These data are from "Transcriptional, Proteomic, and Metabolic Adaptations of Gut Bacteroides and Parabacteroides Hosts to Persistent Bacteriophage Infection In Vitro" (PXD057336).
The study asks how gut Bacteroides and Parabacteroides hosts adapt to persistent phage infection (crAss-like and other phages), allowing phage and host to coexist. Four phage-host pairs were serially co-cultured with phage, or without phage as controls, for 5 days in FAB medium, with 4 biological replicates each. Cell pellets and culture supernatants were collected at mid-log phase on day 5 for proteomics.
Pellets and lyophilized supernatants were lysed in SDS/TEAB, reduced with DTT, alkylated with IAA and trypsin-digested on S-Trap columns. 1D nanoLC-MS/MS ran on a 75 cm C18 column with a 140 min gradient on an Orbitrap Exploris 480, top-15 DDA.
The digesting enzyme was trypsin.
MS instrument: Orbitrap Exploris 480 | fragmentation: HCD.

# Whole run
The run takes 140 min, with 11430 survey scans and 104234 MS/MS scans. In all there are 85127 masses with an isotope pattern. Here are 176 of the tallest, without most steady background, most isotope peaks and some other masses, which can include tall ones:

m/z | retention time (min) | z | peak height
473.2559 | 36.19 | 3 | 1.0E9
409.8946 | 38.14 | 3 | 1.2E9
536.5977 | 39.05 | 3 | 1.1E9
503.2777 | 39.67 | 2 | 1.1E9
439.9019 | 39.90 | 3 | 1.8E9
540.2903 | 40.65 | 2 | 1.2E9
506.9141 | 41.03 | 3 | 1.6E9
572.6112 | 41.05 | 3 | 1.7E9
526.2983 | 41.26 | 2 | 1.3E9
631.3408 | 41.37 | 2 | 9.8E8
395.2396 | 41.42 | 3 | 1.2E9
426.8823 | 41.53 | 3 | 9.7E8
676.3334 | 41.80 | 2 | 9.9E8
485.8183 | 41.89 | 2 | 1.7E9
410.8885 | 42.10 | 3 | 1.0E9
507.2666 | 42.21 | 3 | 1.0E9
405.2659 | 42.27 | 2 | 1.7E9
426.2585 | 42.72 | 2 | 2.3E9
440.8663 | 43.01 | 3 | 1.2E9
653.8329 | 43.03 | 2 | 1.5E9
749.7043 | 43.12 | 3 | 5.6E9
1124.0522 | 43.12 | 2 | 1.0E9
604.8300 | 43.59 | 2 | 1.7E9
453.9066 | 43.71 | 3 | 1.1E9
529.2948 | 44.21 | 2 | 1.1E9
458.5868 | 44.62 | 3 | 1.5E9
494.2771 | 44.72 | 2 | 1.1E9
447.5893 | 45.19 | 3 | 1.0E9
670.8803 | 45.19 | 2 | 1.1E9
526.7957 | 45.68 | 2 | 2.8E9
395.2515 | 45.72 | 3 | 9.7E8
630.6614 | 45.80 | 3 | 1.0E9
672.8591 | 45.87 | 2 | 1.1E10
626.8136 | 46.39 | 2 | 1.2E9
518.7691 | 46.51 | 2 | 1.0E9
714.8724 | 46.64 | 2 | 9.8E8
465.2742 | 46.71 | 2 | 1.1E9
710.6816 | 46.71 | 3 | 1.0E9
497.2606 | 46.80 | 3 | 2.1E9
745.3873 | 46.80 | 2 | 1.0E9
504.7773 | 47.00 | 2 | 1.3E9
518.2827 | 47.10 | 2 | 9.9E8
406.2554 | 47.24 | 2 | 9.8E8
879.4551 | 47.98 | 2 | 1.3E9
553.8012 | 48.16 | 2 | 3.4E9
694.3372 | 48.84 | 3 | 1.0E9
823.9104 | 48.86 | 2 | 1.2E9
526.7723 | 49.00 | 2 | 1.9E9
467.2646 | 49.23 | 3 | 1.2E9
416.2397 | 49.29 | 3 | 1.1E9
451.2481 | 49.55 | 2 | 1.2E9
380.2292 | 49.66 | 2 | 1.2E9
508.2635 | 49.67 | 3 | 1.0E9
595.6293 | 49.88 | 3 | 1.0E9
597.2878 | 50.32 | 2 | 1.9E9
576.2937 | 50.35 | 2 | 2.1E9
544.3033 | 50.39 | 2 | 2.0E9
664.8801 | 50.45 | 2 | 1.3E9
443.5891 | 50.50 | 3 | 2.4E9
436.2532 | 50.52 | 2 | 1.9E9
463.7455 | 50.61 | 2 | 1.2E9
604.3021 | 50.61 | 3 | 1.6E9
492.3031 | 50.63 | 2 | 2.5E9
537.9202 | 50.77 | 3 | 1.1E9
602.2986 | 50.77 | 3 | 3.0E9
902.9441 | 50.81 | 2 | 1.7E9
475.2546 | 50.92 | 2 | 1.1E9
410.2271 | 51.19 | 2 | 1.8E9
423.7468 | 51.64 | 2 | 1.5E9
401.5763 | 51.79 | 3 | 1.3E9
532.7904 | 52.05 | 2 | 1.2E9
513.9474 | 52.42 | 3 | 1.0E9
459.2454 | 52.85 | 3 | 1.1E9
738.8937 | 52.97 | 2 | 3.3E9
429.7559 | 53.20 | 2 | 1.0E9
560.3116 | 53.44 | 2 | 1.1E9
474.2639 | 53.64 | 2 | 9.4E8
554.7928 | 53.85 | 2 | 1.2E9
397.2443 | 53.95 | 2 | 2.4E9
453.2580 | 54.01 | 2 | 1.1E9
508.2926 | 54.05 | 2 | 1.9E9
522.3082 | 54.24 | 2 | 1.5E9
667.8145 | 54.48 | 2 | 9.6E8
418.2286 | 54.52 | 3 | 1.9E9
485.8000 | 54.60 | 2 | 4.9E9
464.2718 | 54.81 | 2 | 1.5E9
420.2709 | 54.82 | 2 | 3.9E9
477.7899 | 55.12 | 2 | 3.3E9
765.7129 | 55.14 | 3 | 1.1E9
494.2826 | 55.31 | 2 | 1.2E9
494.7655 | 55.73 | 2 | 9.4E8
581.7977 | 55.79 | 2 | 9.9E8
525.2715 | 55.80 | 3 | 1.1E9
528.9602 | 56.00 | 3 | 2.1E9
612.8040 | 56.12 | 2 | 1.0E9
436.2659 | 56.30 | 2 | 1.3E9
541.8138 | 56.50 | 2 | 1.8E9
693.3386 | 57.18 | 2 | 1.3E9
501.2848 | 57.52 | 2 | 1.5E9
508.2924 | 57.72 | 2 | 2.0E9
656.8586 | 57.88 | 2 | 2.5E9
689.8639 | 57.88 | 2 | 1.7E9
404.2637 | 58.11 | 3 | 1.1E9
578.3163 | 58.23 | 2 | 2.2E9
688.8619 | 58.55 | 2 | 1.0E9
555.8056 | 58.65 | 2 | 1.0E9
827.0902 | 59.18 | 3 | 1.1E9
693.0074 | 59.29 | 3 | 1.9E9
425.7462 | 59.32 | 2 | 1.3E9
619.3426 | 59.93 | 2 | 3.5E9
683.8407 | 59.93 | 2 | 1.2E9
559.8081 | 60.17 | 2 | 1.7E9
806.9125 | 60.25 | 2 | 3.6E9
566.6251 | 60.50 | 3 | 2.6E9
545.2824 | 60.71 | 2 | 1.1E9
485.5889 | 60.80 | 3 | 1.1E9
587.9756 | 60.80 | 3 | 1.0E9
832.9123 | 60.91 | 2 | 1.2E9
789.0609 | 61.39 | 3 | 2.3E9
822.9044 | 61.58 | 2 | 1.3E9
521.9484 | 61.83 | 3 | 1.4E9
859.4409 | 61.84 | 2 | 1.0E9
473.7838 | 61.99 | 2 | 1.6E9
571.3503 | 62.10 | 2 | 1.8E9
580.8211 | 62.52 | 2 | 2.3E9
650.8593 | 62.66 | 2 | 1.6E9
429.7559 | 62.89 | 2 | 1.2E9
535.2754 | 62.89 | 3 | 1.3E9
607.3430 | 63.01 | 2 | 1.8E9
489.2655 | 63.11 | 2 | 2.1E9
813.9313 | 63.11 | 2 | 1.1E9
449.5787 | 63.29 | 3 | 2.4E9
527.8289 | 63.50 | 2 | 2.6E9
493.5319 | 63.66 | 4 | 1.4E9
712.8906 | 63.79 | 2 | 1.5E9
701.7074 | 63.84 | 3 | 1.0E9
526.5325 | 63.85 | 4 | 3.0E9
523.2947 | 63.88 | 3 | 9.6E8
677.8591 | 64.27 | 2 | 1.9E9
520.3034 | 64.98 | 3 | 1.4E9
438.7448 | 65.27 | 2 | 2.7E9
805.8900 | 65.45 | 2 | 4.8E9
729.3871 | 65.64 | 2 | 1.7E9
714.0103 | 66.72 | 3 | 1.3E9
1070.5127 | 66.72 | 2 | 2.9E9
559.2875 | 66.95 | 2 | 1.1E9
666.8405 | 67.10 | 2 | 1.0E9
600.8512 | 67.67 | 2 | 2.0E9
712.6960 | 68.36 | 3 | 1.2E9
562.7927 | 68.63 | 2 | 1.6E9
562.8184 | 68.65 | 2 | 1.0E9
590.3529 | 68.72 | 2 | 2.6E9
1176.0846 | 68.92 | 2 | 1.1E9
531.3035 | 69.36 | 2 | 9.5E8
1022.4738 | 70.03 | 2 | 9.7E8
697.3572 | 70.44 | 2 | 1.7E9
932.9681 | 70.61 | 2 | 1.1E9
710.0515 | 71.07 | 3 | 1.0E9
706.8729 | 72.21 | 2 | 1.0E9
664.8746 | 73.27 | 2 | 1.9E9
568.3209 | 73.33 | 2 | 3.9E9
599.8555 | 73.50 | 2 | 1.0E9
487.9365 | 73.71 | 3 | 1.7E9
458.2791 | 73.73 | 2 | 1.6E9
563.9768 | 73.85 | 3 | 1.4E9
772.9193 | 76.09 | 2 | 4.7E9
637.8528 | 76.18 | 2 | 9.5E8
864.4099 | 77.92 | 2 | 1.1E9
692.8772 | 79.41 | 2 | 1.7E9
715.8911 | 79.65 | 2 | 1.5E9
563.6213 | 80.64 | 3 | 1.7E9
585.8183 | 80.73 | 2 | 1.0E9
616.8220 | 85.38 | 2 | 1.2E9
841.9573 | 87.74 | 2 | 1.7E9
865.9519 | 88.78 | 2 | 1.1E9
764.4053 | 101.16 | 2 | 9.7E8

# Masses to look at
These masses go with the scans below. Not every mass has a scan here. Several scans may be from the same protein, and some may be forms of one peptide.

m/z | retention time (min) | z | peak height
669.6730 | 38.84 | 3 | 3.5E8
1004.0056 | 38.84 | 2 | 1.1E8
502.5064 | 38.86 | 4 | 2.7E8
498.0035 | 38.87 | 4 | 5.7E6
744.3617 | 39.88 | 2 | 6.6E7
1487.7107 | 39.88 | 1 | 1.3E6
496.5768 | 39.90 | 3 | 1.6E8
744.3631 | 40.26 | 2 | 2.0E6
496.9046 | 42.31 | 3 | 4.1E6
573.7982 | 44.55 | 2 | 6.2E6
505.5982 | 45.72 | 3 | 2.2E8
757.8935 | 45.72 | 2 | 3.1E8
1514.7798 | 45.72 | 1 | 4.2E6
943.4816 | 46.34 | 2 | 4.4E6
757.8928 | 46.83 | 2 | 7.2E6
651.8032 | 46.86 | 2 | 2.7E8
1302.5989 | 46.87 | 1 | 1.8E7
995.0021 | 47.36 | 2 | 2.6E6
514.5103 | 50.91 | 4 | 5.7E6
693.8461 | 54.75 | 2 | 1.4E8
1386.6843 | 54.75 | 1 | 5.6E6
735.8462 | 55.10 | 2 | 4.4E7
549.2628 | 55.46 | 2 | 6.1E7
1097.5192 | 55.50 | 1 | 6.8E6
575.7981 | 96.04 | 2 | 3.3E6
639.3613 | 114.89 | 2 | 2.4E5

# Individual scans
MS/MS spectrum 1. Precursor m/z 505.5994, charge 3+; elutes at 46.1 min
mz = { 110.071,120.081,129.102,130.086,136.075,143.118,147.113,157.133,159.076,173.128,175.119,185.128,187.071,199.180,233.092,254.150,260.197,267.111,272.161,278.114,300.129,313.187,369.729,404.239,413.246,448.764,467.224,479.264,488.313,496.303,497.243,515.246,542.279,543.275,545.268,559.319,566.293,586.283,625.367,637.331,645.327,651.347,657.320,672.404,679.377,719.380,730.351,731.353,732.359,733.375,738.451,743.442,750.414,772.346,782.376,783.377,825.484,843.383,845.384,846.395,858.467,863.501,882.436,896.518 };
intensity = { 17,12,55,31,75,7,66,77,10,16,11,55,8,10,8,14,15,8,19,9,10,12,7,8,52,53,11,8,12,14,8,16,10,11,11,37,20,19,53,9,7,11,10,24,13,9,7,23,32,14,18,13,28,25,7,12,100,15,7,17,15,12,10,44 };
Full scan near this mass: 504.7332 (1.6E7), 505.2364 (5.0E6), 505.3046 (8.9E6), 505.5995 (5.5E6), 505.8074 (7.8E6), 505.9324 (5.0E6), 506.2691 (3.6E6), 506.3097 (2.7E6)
Assignment: KEQEAADALNNAIK [99%]
Annotation: y1-H2O (129.10); y1-NH3 (130.09); y1 (147.11); y2 (260.20); int NNA (300.13); b4 (515.25); y5 (559.32); b5 (586.28); b6 (657.32); y6 (672.40); y7 (743.44); b7 (772.35); b8 (843.38); y8 (858.47)

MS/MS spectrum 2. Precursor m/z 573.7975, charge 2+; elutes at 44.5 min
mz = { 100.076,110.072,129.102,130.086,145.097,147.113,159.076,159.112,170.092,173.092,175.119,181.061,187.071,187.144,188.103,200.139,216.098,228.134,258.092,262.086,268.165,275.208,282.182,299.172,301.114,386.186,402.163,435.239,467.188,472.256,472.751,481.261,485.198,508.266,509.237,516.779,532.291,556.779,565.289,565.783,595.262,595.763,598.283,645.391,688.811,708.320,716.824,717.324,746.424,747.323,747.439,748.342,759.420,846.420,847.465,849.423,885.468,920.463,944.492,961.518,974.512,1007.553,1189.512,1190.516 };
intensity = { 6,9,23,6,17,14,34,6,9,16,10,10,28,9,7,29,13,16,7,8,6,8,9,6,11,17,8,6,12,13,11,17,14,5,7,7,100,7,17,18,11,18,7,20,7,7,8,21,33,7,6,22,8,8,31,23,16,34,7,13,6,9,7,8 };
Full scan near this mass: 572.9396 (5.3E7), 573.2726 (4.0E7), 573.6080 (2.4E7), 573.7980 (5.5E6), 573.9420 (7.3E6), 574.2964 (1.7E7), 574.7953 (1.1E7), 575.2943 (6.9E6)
Assignment: unknown

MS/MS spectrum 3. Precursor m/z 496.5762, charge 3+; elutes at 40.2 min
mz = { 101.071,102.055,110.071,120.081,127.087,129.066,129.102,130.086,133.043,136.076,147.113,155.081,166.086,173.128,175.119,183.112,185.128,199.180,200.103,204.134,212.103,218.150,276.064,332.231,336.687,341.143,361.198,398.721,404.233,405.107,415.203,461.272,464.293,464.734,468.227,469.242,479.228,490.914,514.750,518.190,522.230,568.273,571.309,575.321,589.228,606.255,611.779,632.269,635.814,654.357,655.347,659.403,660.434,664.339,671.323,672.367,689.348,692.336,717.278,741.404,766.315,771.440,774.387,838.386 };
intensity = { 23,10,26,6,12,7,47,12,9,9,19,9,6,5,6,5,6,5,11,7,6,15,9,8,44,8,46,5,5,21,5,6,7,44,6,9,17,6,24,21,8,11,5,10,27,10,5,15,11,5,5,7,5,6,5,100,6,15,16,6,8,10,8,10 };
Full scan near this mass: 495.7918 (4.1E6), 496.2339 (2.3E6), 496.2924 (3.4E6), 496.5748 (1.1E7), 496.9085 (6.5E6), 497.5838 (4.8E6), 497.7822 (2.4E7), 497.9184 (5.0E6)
Assignment: C(+57.02)DELAQVPNEKGK [99%]
Annotation: Imm-Q (101.07); Imm-E (102.06); y1-H2O (129.10); y1-NH3 (130.09); a1 (133.04); y1 (147.11); y2 (204.13); b2 (276.06); y3 (332.23); y6 2+ (336.69); int PNE (341.14); b3 (405.11); y4 (461.27); int PNEK (469.24); b4 (518.19); b5 (589.23); y6-H2O (654.36); y6-NH3 (655.35); y6 (672.37); y7 (771.44)

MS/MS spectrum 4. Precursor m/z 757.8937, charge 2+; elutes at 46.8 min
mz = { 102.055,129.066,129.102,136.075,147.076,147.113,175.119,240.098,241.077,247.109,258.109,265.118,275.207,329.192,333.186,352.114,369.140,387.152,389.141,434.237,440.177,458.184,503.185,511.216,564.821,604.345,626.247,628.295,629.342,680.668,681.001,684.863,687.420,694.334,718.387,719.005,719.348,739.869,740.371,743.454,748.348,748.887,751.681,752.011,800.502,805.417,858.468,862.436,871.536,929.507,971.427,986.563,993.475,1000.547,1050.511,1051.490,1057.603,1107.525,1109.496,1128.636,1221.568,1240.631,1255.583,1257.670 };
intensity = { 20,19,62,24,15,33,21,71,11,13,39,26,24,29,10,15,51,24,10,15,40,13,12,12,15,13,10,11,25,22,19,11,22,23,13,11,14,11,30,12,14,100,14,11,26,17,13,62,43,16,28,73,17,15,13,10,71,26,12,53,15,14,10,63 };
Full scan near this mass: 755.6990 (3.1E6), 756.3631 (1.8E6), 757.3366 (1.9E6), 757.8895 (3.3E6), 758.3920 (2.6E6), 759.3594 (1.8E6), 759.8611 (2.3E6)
Assignment: unidentified

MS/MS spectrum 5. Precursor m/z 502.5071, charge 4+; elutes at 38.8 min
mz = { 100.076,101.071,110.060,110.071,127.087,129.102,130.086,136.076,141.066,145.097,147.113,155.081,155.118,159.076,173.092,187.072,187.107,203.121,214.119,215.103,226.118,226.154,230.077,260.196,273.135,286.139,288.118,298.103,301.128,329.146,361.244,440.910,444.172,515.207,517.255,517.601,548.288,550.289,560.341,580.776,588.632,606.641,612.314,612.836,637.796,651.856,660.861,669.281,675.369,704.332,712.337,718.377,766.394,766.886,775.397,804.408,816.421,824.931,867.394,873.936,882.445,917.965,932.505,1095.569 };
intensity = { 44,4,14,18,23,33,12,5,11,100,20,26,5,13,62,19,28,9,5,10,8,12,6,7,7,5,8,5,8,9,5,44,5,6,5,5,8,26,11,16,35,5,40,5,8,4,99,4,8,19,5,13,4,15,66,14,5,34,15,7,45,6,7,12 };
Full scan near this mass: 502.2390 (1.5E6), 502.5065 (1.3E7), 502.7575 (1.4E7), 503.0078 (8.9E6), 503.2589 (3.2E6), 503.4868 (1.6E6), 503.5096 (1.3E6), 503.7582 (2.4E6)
Assignment: ATADVNDPKYKEDQATLK [99%]
Annotation: Imm-Q (101.07); y1-H2O (129.10); y1-NH3 (130.09); Imm-Y (136.08); a2 (145.10); y1 (147.11); b2-H2O (155.08); int AD-CO (159.08); b2 (173.09); int AD (187.07); int DV-CO (187.11); int VN (214.12); int DV (215.10); b3-H2O (226.12); int PK (226.15); int ND (230.08); y2 (260.20); int ADV (286.14); int TAD (288.12); int DVN (329.15); y3 (361.24); y11 3+ (440.91); int DVND (444.17); y9 2+ (548.29); y14 3+ (550.29); y5 (560.34); y15 3+ (588.63); y16 3+ (612.31); y11-H2O 2+ (651.86); y11 2+ (660.86); b7-H2O (669.28); y6 (675.37); y12 2+ (718.38); y13-H2O 2+ (766.39); y13-NH3 2+ (766.89); y13 2+ (775.40); y7 (804.41); y14-NH3 2+ (816.42); y14 2+ (824.93); y15-NH3 2+ (873.94); y15 2+ (882.45); y16 2+ (917.97); y8 (932.51); y9 (1095.57)

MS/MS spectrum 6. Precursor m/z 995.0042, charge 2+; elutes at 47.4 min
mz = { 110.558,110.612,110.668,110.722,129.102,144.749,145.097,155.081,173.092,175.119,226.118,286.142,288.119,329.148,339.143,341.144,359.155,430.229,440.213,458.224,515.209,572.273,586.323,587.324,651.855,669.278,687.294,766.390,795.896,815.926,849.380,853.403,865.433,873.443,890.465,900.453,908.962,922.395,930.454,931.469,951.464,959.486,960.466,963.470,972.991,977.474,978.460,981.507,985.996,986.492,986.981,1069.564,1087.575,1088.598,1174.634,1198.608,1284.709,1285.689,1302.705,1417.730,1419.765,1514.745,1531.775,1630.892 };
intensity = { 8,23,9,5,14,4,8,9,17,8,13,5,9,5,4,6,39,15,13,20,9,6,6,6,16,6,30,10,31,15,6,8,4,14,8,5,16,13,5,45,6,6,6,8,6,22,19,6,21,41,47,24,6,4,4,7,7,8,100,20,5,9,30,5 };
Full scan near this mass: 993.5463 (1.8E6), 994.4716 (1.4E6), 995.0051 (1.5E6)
Assignment: ATADVNDPKYKED(-18.01)QATLK [15%] / ATADVNDPKYKEDQAT(-18.01)LK [10%] / ATADVNDPKYKE(-18.01)DQATLK [10%] / another sequence or form [65%]
The doubt is over which residue is modified.
Annotation (first sequence): y1-H2O (129.10); a2 (145.10); b2-H2O (155.08); b2 (173.09); b3-H2O (226.12); int ADV (286.14); int TAD (288.12); b4-H2O (341.14); b4 (359.16); a5 (430.23); b5-H2O (440.21); b5 (458.22); b6 (572.27); y11 2+ (651.86); b7-H2O (669.28); b7 (687.29); y13 2+ (766.39); y14 2+ (815.93); y15 2+ (873.44); y16 2+ (908.96); y17 2+ (959.49); p-H2O 2+ (986.00); p-NH3 2+ (986.49); y11-NH3 (1285.69); y11 (1302.71); y12 (1417.73); y13-NH3 (1514.75); y13 (1531.78)

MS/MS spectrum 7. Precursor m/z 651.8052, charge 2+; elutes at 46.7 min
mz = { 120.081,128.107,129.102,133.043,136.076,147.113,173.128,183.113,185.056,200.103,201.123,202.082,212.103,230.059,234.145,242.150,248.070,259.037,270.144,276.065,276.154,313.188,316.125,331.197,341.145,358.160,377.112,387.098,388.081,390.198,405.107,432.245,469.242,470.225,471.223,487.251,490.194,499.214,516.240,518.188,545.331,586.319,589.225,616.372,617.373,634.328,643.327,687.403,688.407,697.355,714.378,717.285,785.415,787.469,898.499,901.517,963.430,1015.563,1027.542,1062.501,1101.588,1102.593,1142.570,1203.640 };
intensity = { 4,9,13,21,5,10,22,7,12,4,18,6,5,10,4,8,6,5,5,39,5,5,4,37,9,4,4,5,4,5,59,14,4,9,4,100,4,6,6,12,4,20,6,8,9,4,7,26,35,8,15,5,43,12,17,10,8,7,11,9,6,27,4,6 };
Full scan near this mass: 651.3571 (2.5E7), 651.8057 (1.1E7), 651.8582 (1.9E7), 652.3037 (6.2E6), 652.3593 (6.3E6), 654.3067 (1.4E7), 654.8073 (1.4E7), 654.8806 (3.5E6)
Against scan 3, the neutral mass is about 185.11 Da lighter. Shared peaks include that scan's b2, b3, b4, b5 and y1. Moved by the same mass: that scan's y4 to 276.15 (y2 here), y6 to 487.25 (y4 here), y7 to 586.32 (y5 here).
Assignment: C(+57.02)DELAQVPNEK [99%]
Annotation: y1-H2O (129.10); a1 (133.04); y1 (147.11); int AQ (200.10); int PN (212.10); a2 (248.07); b2 (276.07); y2 (276.15); int LAQ (313.19); int PNE (341.15); int DEL (358.16); a3 (377.11); b3-H2O (387.10); y3 (390.20); b3 (405.11); y4-H2O (469.24); y4-NH3 (470.23); y4 (487.25); a4 (490.19); b4 (518.19); y5 (586.32); b5 (589.23); y6-NH3 (697.36); y6 (714.38); b6 (717.29); y7 (785.42); y8 (898.50); y9 (1027.54); y10 (1142.57)
Probably mixed in: VTSNNVAALTPSK, 2+, precursor 651.36. Ions: b2 (201.12); y2 (234.15); y3 (331.20); y4 (432.25); b5 (516.24); y5 (545.33); y7 (687.40); y11 (1101.59)

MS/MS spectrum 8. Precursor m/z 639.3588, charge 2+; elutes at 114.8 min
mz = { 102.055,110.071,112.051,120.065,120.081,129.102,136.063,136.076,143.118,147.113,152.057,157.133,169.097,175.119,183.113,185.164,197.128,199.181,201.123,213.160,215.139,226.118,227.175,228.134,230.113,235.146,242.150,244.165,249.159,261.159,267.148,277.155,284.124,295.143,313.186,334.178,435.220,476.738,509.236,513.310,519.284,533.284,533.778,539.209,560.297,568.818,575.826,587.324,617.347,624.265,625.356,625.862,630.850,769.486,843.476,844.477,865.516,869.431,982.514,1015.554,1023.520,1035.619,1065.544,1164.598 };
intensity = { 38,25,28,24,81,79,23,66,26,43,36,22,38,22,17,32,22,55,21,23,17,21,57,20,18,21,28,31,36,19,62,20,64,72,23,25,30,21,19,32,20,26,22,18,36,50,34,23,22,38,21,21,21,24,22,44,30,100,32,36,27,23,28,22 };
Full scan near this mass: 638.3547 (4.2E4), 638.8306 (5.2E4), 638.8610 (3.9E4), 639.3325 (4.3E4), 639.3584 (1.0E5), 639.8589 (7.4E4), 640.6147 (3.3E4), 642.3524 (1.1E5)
Assignment: no reliable match

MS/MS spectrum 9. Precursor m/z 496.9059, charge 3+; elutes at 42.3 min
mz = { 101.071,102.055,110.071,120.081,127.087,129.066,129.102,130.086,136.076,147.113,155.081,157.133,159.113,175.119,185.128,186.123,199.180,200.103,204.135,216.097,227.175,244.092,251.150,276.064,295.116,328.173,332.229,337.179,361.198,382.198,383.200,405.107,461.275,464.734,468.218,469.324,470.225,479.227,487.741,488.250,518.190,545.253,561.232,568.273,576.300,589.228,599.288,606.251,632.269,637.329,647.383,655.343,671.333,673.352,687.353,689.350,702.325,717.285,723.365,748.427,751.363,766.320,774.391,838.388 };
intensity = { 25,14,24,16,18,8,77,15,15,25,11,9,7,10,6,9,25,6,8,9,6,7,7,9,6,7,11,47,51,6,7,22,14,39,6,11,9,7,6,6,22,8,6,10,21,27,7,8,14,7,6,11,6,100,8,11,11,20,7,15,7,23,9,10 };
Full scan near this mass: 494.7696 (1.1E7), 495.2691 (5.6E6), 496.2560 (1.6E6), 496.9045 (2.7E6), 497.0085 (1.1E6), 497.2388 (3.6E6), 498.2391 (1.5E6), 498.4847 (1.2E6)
Relative to scan 3, the neutral mass is about 0.99 Da heavier. Recurring here: scan 3's b2, b3, b4, b5, y1, y2, y3 and y4. Shifted by that mass, divided by the ion's charge: scan 3's y6 to 673.35, y6 2+ to 337.18.
Assignment: C(+57.02)DELAQVPN(+0.98)EKGK [98%]
Annotation: Imm-Q (101.07); Imm-E (102.06); y1-H2O (129.10); y1-NH3 (130.09); y1 (147.11); y2-H2O (186.12); y2 (204.14); b2 (276.06); y6-H2O 2+ (328.17); y3 (332.23); y6 2+ (337.18); b3 (405.11); y4 (461.28); int PN(+0.98)EK (470.23); b4 (518.19); a5 (561.23); y5 (576.30); b5 (589.23); y6-H2O (655.34); y6 (673.35); b6 (717.29)

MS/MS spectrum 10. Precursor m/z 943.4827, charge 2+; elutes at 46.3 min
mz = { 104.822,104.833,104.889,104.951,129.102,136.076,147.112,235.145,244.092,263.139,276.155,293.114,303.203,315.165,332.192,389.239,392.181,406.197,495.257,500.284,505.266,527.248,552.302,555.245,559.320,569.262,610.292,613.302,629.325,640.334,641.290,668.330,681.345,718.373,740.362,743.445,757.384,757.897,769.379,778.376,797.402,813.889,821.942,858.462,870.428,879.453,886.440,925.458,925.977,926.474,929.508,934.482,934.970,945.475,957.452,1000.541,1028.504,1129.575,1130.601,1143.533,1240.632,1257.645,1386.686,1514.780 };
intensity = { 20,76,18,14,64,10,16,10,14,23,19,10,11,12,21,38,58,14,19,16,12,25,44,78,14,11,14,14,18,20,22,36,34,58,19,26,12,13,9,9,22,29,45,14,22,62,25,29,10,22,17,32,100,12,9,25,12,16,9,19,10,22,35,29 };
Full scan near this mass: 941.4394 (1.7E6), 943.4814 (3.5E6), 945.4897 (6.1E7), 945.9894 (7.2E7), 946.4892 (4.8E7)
Against scan 1, this peptide measures about 371.17 Da heavier. Shared peaks include that scan's y1, y5, y7 and y8. Moved by the same mass: that scan's b4 to 886.44 (b7 here), b5 to 957.45 (b8 here), b6 to 1028.50 (b9 here), b7 to 1143.53 (b10 here).
Assignment: NEKKEQEAADALNNAIK [99%]
Annotation: y1-H2O (129.10); y1 (147.11); b2 (244.09); b4 (500.28); y5 (559.32); b5 (629.33); b6-NH3 (740.36); y7 (743.45); b6 (757.38); y14 2+ (757.90); b14-H2O 2+ (769.38); b14 2+ (778.38); b15 2+ (813.89); y15 2+ (821.94); y8 (858.46); b16 2+ (870.43); b7 (886.44); y9 (929.51); p-H2O 2+ (934.48); p-NH3 2+ (934.97); b8 (957.45); y10 (1000.54); b9 (1028.50); y11 (1129.58); b10 (1143.53); y12-NH3 (1240.63); y12 (1257.65); y13 (1386.69); y14 (1514.78)

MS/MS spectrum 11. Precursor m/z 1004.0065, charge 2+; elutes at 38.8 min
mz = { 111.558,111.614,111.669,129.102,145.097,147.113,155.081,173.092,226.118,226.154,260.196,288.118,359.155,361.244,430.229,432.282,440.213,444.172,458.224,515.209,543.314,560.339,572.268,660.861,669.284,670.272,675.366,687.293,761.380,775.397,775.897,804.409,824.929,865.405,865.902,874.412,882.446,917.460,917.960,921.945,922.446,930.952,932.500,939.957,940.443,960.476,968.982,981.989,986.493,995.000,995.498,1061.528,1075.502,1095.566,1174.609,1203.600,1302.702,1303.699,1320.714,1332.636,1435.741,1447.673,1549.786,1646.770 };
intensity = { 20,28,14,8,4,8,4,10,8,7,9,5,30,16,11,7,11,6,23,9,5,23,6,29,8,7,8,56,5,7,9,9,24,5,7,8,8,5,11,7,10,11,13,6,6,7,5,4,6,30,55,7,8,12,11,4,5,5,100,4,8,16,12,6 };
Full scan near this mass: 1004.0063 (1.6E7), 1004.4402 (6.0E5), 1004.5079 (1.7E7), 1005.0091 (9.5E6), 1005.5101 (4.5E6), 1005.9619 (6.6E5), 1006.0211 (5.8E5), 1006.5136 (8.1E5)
The same neutral mass as scan 5, at another charge and at about the same time. The peaks in common include that scan's y7, y8, y9, y11 2+, y13 2+, y14 2+, y15 2+ and y16 2+.
Assignment: ATADVNDPKYKEDQATLK [99%]
Annotation: y1-H2O (129.10); a2 (145.10); y1 (147.11); b2-H2O (155.08); b2 (173.09); b3-H2O (226.12); int PK (226.15); y2 (260.20); int TAD (288.12); b4 (359.16); y3 (361.24); a5 (430.23); y4 (432.28); b5-H2O (440.21); int DVND (444.17); b5 (458.22); y5-NH3 (543.31); y5 (560.34); b6 (572.27); y11 2+ (660.86); b7-H2O (669.28); b7-NH3 (670.27); y6 (675.37); b7 (687.29); int PKYKED (761.38); y13 2+ (775.40); y13 2+ M+1 (775.90); y7 (804.41); y14 2+ (824.93); b16-H2O 2+ (865.41); b16-NH3 2+ (865.90); b16 2+ (874.41); y15 2+ (882.45); y16 2+ (917.96); b17-H2O 2+ (921.95); b17-NH3 2+ (922.45); b17 2+ (930.95); y8 (932.50); p-H2O 2+ (995.00); p-NH3 2+ (995.50); b10 (1075.50); y9 (1095.57); b11 (1203.60); y11-H2O (1302.70); y11-NH3 (1303.70); y11 (1320.71); b12 (1332.64); y12 (1435.74); b13 (1447.67); y13 (1549.79); b15 (1646.77)

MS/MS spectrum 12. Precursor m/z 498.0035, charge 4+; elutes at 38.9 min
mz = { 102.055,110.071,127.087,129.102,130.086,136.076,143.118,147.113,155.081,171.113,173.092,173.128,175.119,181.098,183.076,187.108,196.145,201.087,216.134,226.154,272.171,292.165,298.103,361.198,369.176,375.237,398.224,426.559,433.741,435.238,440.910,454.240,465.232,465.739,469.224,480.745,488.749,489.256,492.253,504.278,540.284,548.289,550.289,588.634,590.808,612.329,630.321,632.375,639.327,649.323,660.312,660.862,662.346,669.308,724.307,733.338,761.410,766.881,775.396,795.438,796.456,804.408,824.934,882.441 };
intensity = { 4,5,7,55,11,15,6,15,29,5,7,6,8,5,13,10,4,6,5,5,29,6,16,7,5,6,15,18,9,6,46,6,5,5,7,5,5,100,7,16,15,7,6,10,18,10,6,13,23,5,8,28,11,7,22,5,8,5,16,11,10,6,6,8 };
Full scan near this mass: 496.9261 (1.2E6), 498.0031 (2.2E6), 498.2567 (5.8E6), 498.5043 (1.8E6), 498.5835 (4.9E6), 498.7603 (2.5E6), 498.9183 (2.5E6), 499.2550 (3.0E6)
Compared with scan 11, the neutral mass is about 18.01 Da lighter. Shared peaks include that scan's b2, y1, y7, y11 2+, y13 2+ and y14 2+.
Assignment: ATAD(-18.01)VNDPKYKEDQATLK [55%] / AT(-18.01)ADVNDPKYKEDQATLK [30%] / another sequence or form [15%]
The doubt is over which residue is modified.
Annotation (first sequence): Imm-E (102.06); y1-H2O (129.10); y1-NH3 (130.09); Imm-Y (136.08); y1 (147.11); b2-H2O (155.08); b2 (173.09); a3 (216.13); int TAD(-18.01)V (369.18); y11 3+ (440.91); y9 2+ (548.29); y14 3+ (550.29); y10 2+ (612.33); y11 2+ (660.86); y13-NH3 2+ (766.88); y13 2+ (775.40); y7 (804.41); y14 2+ (824.93)

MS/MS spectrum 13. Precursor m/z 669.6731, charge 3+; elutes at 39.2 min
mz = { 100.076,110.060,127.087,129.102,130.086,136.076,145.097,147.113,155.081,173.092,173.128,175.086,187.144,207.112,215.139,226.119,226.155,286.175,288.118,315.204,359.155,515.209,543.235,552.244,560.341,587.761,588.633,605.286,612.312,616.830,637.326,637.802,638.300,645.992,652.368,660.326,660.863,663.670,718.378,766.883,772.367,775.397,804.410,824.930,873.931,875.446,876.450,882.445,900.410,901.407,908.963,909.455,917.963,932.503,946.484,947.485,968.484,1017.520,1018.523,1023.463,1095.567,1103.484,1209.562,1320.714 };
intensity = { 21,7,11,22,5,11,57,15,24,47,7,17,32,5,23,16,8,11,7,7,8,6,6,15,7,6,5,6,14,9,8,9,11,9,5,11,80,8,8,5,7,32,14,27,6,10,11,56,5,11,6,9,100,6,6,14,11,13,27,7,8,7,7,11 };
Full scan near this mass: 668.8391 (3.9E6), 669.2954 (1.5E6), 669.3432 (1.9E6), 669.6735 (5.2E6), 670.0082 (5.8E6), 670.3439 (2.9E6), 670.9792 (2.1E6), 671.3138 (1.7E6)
Same neutral mass as scan 11, at another charge and at about the same time. Recurring here: scan 11's y8, y9, y11, y11 2+, y13 2+, y14 2+, y15 2+ and y16 2+.
Assignment: ATADVNDPKYKEDQATLK [99%]
Annotation: y1-H2O (129.10); y1-NH3 (130.09); Imm-Y (136.08); a2 (145.10); y1 (147.11); b2-H2O (155.08); b2 (173.09); int TL-CO (187.14); int TL (215.14); b3-H2O (226.12); int PK (226.16); int ATL (286.18); int TAD (288.12); b4 (359.16); y5 (560.34); y15 3+ (588.63); y16 3+ (612.31); y17 3+ (645.99); y11 2+ (660.86); p-H2O 3+ (663.67); y12 2+ (718.38); y13-NH3 2+ (766.88); y13 2+ (775.40); y7 (804.41); y14 2+ (824.93); y15-NH3 2+ (873.93); y15 2+ (882.45); y16-H2O 2+ (908.96); y16-NH3 2+ (909.46); y16 2+ (917.96); y8 (932.50); y17 2+ (968.48); y9 (1095.57); y11 (1320.71)

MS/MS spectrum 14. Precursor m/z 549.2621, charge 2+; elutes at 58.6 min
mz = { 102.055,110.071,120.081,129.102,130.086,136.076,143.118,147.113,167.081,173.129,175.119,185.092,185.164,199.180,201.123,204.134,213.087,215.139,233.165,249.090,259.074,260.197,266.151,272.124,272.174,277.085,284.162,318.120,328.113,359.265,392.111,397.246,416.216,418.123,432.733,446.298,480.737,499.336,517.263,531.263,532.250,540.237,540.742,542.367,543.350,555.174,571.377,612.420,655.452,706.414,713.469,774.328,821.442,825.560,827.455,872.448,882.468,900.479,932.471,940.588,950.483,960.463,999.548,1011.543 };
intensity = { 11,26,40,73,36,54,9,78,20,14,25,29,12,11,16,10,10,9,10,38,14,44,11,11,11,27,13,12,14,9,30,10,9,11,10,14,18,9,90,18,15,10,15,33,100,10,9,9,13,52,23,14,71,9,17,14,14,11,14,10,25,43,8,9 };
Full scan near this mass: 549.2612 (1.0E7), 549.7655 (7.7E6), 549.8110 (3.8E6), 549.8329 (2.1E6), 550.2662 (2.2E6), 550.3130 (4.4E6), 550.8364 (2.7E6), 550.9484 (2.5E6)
Assignment: M(+15.99)EDYPSVLK [99%]
Annotation: Imm-E (102.06); y1-H2O (129.10); y1-NH3 (130.09); Imm-Y (136.08); y1 (147.11); int PS-H2O (167.08); int PS (185.09); b2-CH4SO (213.09); y4-NH3 2+ (215.14); a2 (249.09); b2-H2O (259.07); y2 (260.20); int PSV-H2O (266.15); b2 (277.09); int PSV (284.16); b3-CH4SO (328.11); y3 (359.27); b3 (392.11); int PSVL (397.25); y4 (446.30); p-CH4SO 2+ (517.26); y5 (543.35); b4 (555.17); y6 (706.41); b7-CH4SO (774.33); y7 (821.44); y8-H2O (932.47); y8 (950.48)

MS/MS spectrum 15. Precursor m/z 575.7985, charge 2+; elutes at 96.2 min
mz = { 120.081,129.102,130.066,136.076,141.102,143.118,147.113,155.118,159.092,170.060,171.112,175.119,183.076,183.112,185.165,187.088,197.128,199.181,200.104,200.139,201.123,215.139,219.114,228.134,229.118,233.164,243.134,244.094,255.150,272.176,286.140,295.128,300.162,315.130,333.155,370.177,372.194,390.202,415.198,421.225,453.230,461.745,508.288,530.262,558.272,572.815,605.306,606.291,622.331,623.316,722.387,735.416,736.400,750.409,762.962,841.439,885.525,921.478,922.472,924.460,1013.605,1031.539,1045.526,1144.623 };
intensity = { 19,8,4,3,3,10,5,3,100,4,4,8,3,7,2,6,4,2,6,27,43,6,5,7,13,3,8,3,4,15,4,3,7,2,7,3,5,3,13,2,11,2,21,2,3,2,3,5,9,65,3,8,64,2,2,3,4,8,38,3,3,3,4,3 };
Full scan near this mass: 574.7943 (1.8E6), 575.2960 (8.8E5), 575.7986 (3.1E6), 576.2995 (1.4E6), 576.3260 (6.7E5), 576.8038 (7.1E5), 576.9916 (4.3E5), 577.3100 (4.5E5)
Assignment: DLWLN(+0.98)GLYR [99%]
Annotation: Imm-Y (136.08); int GL-CO (143.12); Imm-W (159.09); int GL (171.11); y1 (175.12); a2 (201.12); b2 (229.12); int LN(+0.98)G (286.14); b3 (415.20); y7-NH3 2+ (453.23); y7 2+ (461.75); y4 (508.29); y5-NH3 (606.29); y5 (623.32); y6 (736.40); y7 (922.47)

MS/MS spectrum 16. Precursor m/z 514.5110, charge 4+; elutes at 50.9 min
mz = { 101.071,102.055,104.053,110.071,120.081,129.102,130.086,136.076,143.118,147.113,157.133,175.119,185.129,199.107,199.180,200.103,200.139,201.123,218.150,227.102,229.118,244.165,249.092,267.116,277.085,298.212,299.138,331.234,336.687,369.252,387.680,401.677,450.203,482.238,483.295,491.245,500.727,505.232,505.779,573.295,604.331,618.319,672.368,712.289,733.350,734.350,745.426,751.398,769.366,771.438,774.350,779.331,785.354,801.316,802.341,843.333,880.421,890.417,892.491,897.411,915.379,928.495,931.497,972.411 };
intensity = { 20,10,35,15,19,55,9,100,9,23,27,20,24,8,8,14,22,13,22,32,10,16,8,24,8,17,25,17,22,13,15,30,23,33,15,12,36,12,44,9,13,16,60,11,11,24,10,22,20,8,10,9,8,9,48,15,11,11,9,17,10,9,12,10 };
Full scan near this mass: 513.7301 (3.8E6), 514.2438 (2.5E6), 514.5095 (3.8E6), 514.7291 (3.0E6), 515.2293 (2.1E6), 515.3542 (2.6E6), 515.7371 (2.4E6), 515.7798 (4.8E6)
Against scan 3, the neutral mass is about 567.31 Da heavier. The peaks in common include that scan's y1, y6, y6 2+ and y7. Shifted by that mass: scan 3's b3 to 972.41 (b7 here).
Assignment: YYLKC(+57.02)DELAQVPNEKGK [90%]
Annotation: Imm-Q (101.07); Imm-E (102.06); y1-H2O (129.10); y1-NH3 (130.09); Imm-Y (136.08); y1 (147.11); a2 (299.14); y6 2+ (336.69); y6 (672.37); y7 (771.44); b7 (972.41)

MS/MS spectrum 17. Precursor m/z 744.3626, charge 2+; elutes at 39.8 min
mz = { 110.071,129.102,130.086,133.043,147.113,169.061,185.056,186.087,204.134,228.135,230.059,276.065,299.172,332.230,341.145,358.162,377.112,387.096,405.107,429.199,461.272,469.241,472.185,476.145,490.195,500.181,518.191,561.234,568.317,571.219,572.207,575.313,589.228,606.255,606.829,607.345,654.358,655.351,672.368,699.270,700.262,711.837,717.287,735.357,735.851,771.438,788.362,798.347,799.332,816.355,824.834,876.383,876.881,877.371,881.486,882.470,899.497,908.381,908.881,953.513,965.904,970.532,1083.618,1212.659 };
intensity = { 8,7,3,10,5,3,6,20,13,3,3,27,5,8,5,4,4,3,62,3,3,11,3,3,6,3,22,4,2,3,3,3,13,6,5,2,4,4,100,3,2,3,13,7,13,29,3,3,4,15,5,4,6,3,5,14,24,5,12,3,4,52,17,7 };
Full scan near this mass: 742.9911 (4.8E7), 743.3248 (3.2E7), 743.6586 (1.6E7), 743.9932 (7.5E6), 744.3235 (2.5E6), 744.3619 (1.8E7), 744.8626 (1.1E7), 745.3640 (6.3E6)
The same neutral mass as scan 3, at another charge and at about the same time. Recurring here: that scan's b4, b5, y1, y2, y3, y4, y6 and y7.
Assignment: C(+57.02)DELAQVPNEKGK [99%]
Annotation: y1-H2O (129.10); y1-NH3 (130.09); a1 (133.04); y1 (147.11); y2 (204.13); int QV (228.14); b2 (276.07); int AQV (299.17); y3 (332.23); int PNE (341.15); int DEL (358.16); a3 (377.11); b3-H2O (387.10); b3 (405.11); int DELA (429.20); y4 (461.27); int PNEK (469.24); a4 (490.20); b4-H2O (500.18); b4 (518.19); a5 (561.23); b5-H2O (571.22); y5 (575.31); b5 (589.23); y11 2+ (606.83); y6-H2O (654.36); y6 (672.37); b6-H2O (699.27); b6-NH3 (700.26); b6 (717.29); p-H2O 2+ (735.36); p-NH3 2+ (735.85); y7 (771.44); a7 (788.36); b7-H2O (798.35); b7-NH3 (799.33); b7 (816.36); y8-H2O (881.49); y8-NH3 (882.47); y8 (899.50); y9-NH3 (953.51); y9 (970.53); y10 (1083.62); y11 (1212.66)

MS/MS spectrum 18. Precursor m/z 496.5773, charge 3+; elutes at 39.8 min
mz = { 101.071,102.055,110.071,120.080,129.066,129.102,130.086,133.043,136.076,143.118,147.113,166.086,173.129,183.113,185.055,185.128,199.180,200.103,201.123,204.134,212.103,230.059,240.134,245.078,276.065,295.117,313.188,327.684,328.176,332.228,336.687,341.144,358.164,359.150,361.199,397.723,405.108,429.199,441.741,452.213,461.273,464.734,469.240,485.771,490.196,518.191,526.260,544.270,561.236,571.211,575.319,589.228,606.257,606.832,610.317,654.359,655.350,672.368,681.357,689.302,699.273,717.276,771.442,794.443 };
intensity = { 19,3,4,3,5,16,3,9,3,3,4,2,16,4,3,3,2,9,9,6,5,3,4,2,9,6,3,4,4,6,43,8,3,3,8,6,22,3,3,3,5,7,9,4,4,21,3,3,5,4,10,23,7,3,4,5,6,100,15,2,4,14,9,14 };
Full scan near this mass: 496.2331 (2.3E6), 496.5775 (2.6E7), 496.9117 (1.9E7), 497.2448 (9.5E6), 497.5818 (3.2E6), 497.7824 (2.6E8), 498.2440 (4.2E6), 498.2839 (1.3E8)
Same neutral mass as scan 17, at another charge and at about the same time. The peaks in common include scan 17's y1, y2, y3, y4, y5, y6, y7 and y11 2+.
Assignment: C(+57.02)DELAQVPNEKGK [99%]
Annotation: Imm-Q (101.07); Imm-E (102.06); y1-H2O (129.10); y1-NH3 (130.09); a1 (133.04); y1 (147.11); int LA (185.13); int AQ (200.10); y2 (204.13); int PN (212.10); int DE (245.08); b2 (276.07); int LAQ (313.19); y6-H2O 2+ (327.68); y6-NH3 2+ (328.18); y3 (332.23); y6 2+ (336.69); int PNE (341.14); b3 (405.11); int DELA (429.20); y8-NH3 2+ (441.74); y4 (461.27); int PNEK (469.24); y9 2+ (485.77); a4 (490.20); b4 (518.19); int PNEKG (526.26); a5 (561.24); y5 (575.32); b5 (589.23); y11 2+ (606.83); y6-H2O (654.36); y6 (672.37); b6-H2O (699.27); y7 (771.44)

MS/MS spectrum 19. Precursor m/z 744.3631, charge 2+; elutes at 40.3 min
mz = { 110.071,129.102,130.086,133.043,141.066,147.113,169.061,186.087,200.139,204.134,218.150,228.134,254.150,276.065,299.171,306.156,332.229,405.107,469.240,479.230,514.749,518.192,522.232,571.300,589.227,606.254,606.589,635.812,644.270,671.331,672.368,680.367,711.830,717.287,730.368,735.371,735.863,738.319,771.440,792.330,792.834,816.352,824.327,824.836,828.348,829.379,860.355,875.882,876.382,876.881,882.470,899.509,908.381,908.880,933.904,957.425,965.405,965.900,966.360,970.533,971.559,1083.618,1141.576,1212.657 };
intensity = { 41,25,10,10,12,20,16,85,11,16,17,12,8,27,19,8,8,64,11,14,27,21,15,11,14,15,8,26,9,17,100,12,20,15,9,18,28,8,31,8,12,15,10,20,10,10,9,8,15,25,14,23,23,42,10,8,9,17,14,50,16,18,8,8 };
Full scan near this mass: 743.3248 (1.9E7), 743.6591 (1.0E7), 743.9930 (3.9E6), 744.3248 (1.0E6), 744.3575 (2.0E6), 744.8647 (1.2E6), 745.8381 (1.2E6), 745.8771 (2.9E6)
Same precursor as scan 17 and at about the same time. Recurring here: that scan's y1, y2, y3, y6, y7, y9, y10 and y11.
Assignment: C(+57.02)DELAQVPNEKGK [99%]
Annotation: y1-H2O (129.10); y1-NH3 (130.09); a1 (133.04); y1 (147.11); y2 (204.13); b2 (276.07); int AQV (299.17); y3 (332.23); b3 (405.11); int PNEK (469.24); b4 (518.19); b5 (589.23); y6 (672.37); b6 (717.29); y7 (771.44); b7 (816.35); y8-NH3 (882.47); y9 (970.53); y10 (1083.62); y11 (1212.66)

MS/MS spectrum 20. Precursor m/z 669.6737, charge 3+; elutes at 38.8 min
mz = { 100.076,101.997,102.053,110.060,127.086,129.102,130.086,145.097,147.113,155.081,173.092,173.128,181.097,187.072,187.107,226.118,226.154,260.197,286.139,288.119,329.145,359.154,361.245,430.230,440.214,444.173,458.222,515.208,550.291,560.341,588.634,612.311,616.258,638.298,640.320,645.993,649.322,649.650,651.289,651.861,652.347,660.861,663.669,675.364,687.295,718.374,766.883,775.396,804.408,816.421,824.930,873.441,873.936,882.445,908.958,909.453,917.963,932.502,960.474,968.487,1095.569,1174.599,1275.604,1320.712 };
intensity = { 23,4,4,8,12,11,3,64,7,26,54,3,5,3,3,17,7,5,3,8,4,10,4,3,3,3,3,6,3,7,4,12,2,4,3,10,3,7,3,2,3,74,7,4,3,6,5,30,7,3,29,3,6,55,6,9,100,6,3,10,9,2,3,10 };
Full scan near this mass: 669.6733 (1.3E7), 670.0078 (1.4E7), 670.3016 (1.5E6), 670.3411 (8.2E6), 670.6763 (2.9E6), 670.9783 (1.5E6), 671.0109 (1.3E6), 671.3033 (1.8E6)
The same neutral mass as scan 5, at another charge and at about the same time. The peaks in common include scan 5's y11 2+, y12 2+, y13 2+, y14 2+, y15 2+, y15 3+, y16 2+ and y16 3+.
Assignment: ATADVNDPKYKEDQATLK [99%]
Annotation: y1-H2O (129.10); y1-NH3 (130.09); a2 (145.10); y1 (147.11); b2-H2O (155.08); b2 (173.09); int AD (187.07); b3-H2O (226.12); int PK (226.15); y2 (260.20); int ADV (286.14); int TAD (288.12); int DVN (329.15); b4 (359.15); y3 (361.25); a5 (430.23); b5-H2O (440.21); int DVND (444.17); b5 (458.22); y5 (560.34); y15 3+ (588.63); y16 3+ (612.31); y17 3+ (645.99); y11-H2O 2+ (651.86); y11-NH3 2+ (652.35); y11 2+ (660.86); p-H2O 3+ (663.67); y6 (675.36); b7 (687.30); y12 2+ (718.37); y13-NH3 2+ (766.88); y13 2+ (775.40); y7 (804.41); y14-NH3 2+ (816.42); y14 2+ (824.93); y15-H2O 2+ (873.44); y15-NH3 2+ (873.94); y15 2+ (882.45); y16-H2O 2+ (908.96); y16-NH3 2+ (909.45); y16 2+ (917.96); y8 (932.50); y17 2+ (968.49); y9 (1095.57); y11 (1320.71)

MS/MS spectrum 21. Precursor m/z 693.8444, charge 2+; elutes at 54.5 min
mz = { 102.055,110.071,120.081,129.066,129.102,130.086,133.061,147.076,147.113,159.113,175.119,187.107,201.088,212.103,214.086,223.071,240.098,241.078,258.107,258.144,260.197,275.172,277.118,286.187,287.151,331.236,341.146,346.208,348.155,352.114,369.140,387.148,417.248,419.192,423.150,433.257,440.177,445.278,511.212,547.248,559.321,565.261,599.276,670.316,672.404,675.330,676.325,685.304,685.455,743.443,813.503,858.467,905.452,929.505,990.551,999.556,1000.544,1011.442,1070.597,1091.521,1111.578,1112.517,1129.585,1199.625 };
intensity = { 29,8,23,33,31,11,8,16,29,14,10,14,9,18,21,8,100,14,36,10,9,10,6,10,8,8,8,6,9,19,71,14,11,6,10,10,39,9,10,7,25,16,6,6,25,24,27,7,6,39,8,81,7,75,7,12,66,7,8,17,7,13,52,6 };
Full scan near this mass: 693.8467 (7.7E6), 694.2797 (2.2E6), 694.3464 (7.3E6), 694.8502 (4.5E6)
Against scan 1, the neutral mass is about 128.10 Da lighter. Shared peaks include scan 1's y1, y2, y5, y6, y7 and y8. Shifted by that mass: scan 1's b4 to 387.15 (b3 here).
Assignment: EQEAADALNNAIK [99%]
Annotation: a1 (102.06); y1-H2O (129.10); y1-NH3 (130.09); y1 (147.11); int EA (201.09); b2-H2O (240.10); b2 (258.11); y2 (260.20); y3 (331.24); b3-H2O (369.14); b3 (387.15); b4-H2O (440.18); y4 (445.28); b5-H2O (511.21); y5 (559.32); y6 (672.40); y7 (743.44); y8 (858.47); y9 (929.51); y10 (1000.54); y11-H2O (1111.58); y11 (1129.59)

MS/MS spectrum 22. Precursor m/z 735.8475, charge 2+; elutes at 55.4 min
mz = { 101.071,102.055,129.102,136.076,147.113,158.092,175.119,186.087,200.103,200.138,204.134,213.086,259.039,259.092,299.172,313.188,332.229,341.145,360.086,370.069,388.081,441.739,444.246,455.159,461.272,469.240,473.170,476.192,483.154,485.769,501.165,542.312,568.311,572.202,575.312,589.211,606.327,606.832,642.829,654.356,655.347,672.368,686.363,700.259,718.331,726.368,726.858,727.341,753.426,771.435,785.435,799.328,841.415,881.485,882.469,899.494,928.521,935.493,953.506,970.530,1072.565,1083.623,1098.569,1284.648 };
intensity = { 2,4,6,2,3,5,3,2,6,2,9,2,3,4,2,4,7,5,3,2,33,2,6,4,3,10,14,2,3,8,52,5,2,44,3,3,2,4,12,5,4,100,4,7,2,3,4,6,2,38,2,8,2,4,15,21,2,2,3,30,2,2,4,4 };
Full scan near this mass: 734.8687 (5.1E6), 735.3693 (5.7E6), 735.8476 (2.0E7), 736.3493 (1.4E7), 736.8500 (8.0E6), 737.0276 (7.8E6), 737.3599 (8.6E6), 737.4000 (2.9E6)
Against scan 3, this peptide measures about 17.03 Da lighter. Recurring here: scan 3's y1, y2, y3, y4, y6 and y7. Shifted by that mass: that scan's b2 to 259.04, b3 to 388.08, b4 to 501.17, b5 to 572.20.
Assignment: C(+39.99)DELAQVPNEKGK [75%] / another sequence or form [25%]
Annotation: Imm-Q (101.07); Imm-E (102.06); y1-H2O (129.10); y1 (147.11); int AQ (200.10); y2 (204.13); b2 (259.04); int AQV (299.17); int LAQ (313.19); y3 (332.23); int PNE (341.15); a3 (360.09); b3-H2O (370.07); b3 (388.08); y8-NH3 2+ (441.74); y4-NH3 (444.25); y4 (461.27); int PNEK (469.24); a4 (473.17); b4-H2O (483.15); y9 2+ (485.77); b4 (501.17); y10 2+ (542.31); b5 (572.20); y5 (575.31); y11 2+ (606.83); y6-H2O (654.36); y6-NH3 (655.35); y6 (672.37); b6 (700.26); p-NH3 2+ (727.34); y7-H2O (753.43); y7 (771.44); b7 (799.33); y8-H2O (881.49); y8-NH3 (882.47); y8 (899.49); y9-NH3 (953.51); y9 (970.53); y10 (1083.62)

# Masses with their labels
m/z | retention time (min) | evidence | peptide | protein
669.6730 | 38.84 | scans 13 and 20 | ATADVNDPKYKEDQATLK | Uncharacterized protein (A0A412Y3U2)
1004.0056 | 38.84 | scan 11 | ATADVNDPKYKEDQATLK | Uncharacterized protein (A0A412Y3U2)
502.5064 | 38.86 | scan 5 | ATADVNDPKYKEDQATLK | Uncharacterized protein (A0A412Y3U2)
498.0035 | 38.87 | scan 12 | ATAD(-18.01)VNDPKYKEDQATLK (site uncertain) | Uncharacterized protein (A0A412Y3U2)
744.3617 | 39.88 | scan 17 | C(+57.02)DELAQVPNEKGK | Uncharacterized protein (A0A412Y3U2)
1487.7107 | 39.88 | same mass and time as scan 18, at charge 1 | C(+57.02)DELAQVPNEKGK | Uncharacterized protein (A0A412Y3U2)
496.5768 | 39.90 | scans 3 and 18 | C(+57.02)DELAQVPNEKGK | Uncharacterized protein (A0A412Y3U2)
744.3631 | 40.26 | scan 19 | C(+57.02)DELAQVPNEKGK | Uncharacterized protein (A0A412Y3U2)
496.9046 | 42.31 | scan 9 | C(+57.02)DELAQVPN(+0.98)EKGK | Uncharacterized protein (A0A412Y3U2)
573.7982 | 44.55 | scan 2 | unassigned | -
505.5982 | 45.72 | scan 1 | KEQEAADALNNAIK | Uncharacterized protein (A0A412Y3U2)
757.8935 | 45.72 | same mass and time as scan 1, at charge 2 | KEQEAADALNNAIK | Uncharacterized protein (A0A412Y3U2)
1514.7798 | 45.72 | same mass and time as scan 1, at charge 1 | KEQEAADALNNAIK | Uncharacterized protein (A0A412Y3U2)
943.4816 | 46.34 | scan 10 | NEKKEQEAADALNNAIK | Uncharacterized protein (A0A412Y3U2)
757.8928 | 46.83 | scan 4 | unassigned | -
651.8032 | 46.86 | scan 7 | C(+57.02)DELAQVPNEK | Uncharacterized protein (A0A412Y3U2)
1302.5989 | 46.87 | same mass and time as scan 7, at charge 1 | C(+57.02)DELAQVPNEK | Uncharacterized protein (A0A412Y3U2)
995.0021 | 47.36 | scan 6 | ATADVNDPKYKED(-18.01)QATLK (only a guess) | Uncharacterized protein (A0A412Y3U2), if the peptide is right
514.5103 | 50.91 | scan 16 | YYLKC(+57.02)DELAQVPNEKGK | Uncharacterized protein (A0A412Y3U2)
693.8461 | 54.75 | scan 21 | EQEAADALNNAIK | Uncharacterized protein (A0A412Y3U2)
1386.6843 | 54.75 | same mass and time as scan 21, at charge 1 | EQEAADALNNAIK | Uncharacterized protein (A0A412Y3U2)
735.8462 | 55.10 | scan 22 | C(+39.99)DELAQVPNEKGK (uncertain) | Uncharacterized protein (A0A412Y3U2), if the peptide is right
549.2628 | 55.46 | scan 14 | M(+15.99)EDYPSVLK | Uncharacterized protein (A0A412Y3U2)
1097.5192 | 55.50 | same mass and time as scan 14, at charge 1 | M(+15.99)EDYPSVLK | Uncharacterized protein (A0A412Y3U2)
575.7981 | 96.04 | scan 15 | DLWLN(+0.98)GLYR | Uncharacterized protein (A0A412Y3U2)
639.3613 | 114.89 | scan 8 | unassigned | -

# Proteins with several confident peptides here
- Scans 1, 3, 5, 7, 9, 10, 11, 12, 13, 14, 15, 16, 17, 18, 19, 20 and 21: 9 peptides of Uncharacterized protein (DWW10_15405, A0A412Y3U2, Bacteroides intestinalis). These scans cover residues 116-132, 210-218, 318-334, 368-385 and 407-415 of its 434 residues. Scans 6 and 22 may belong here too.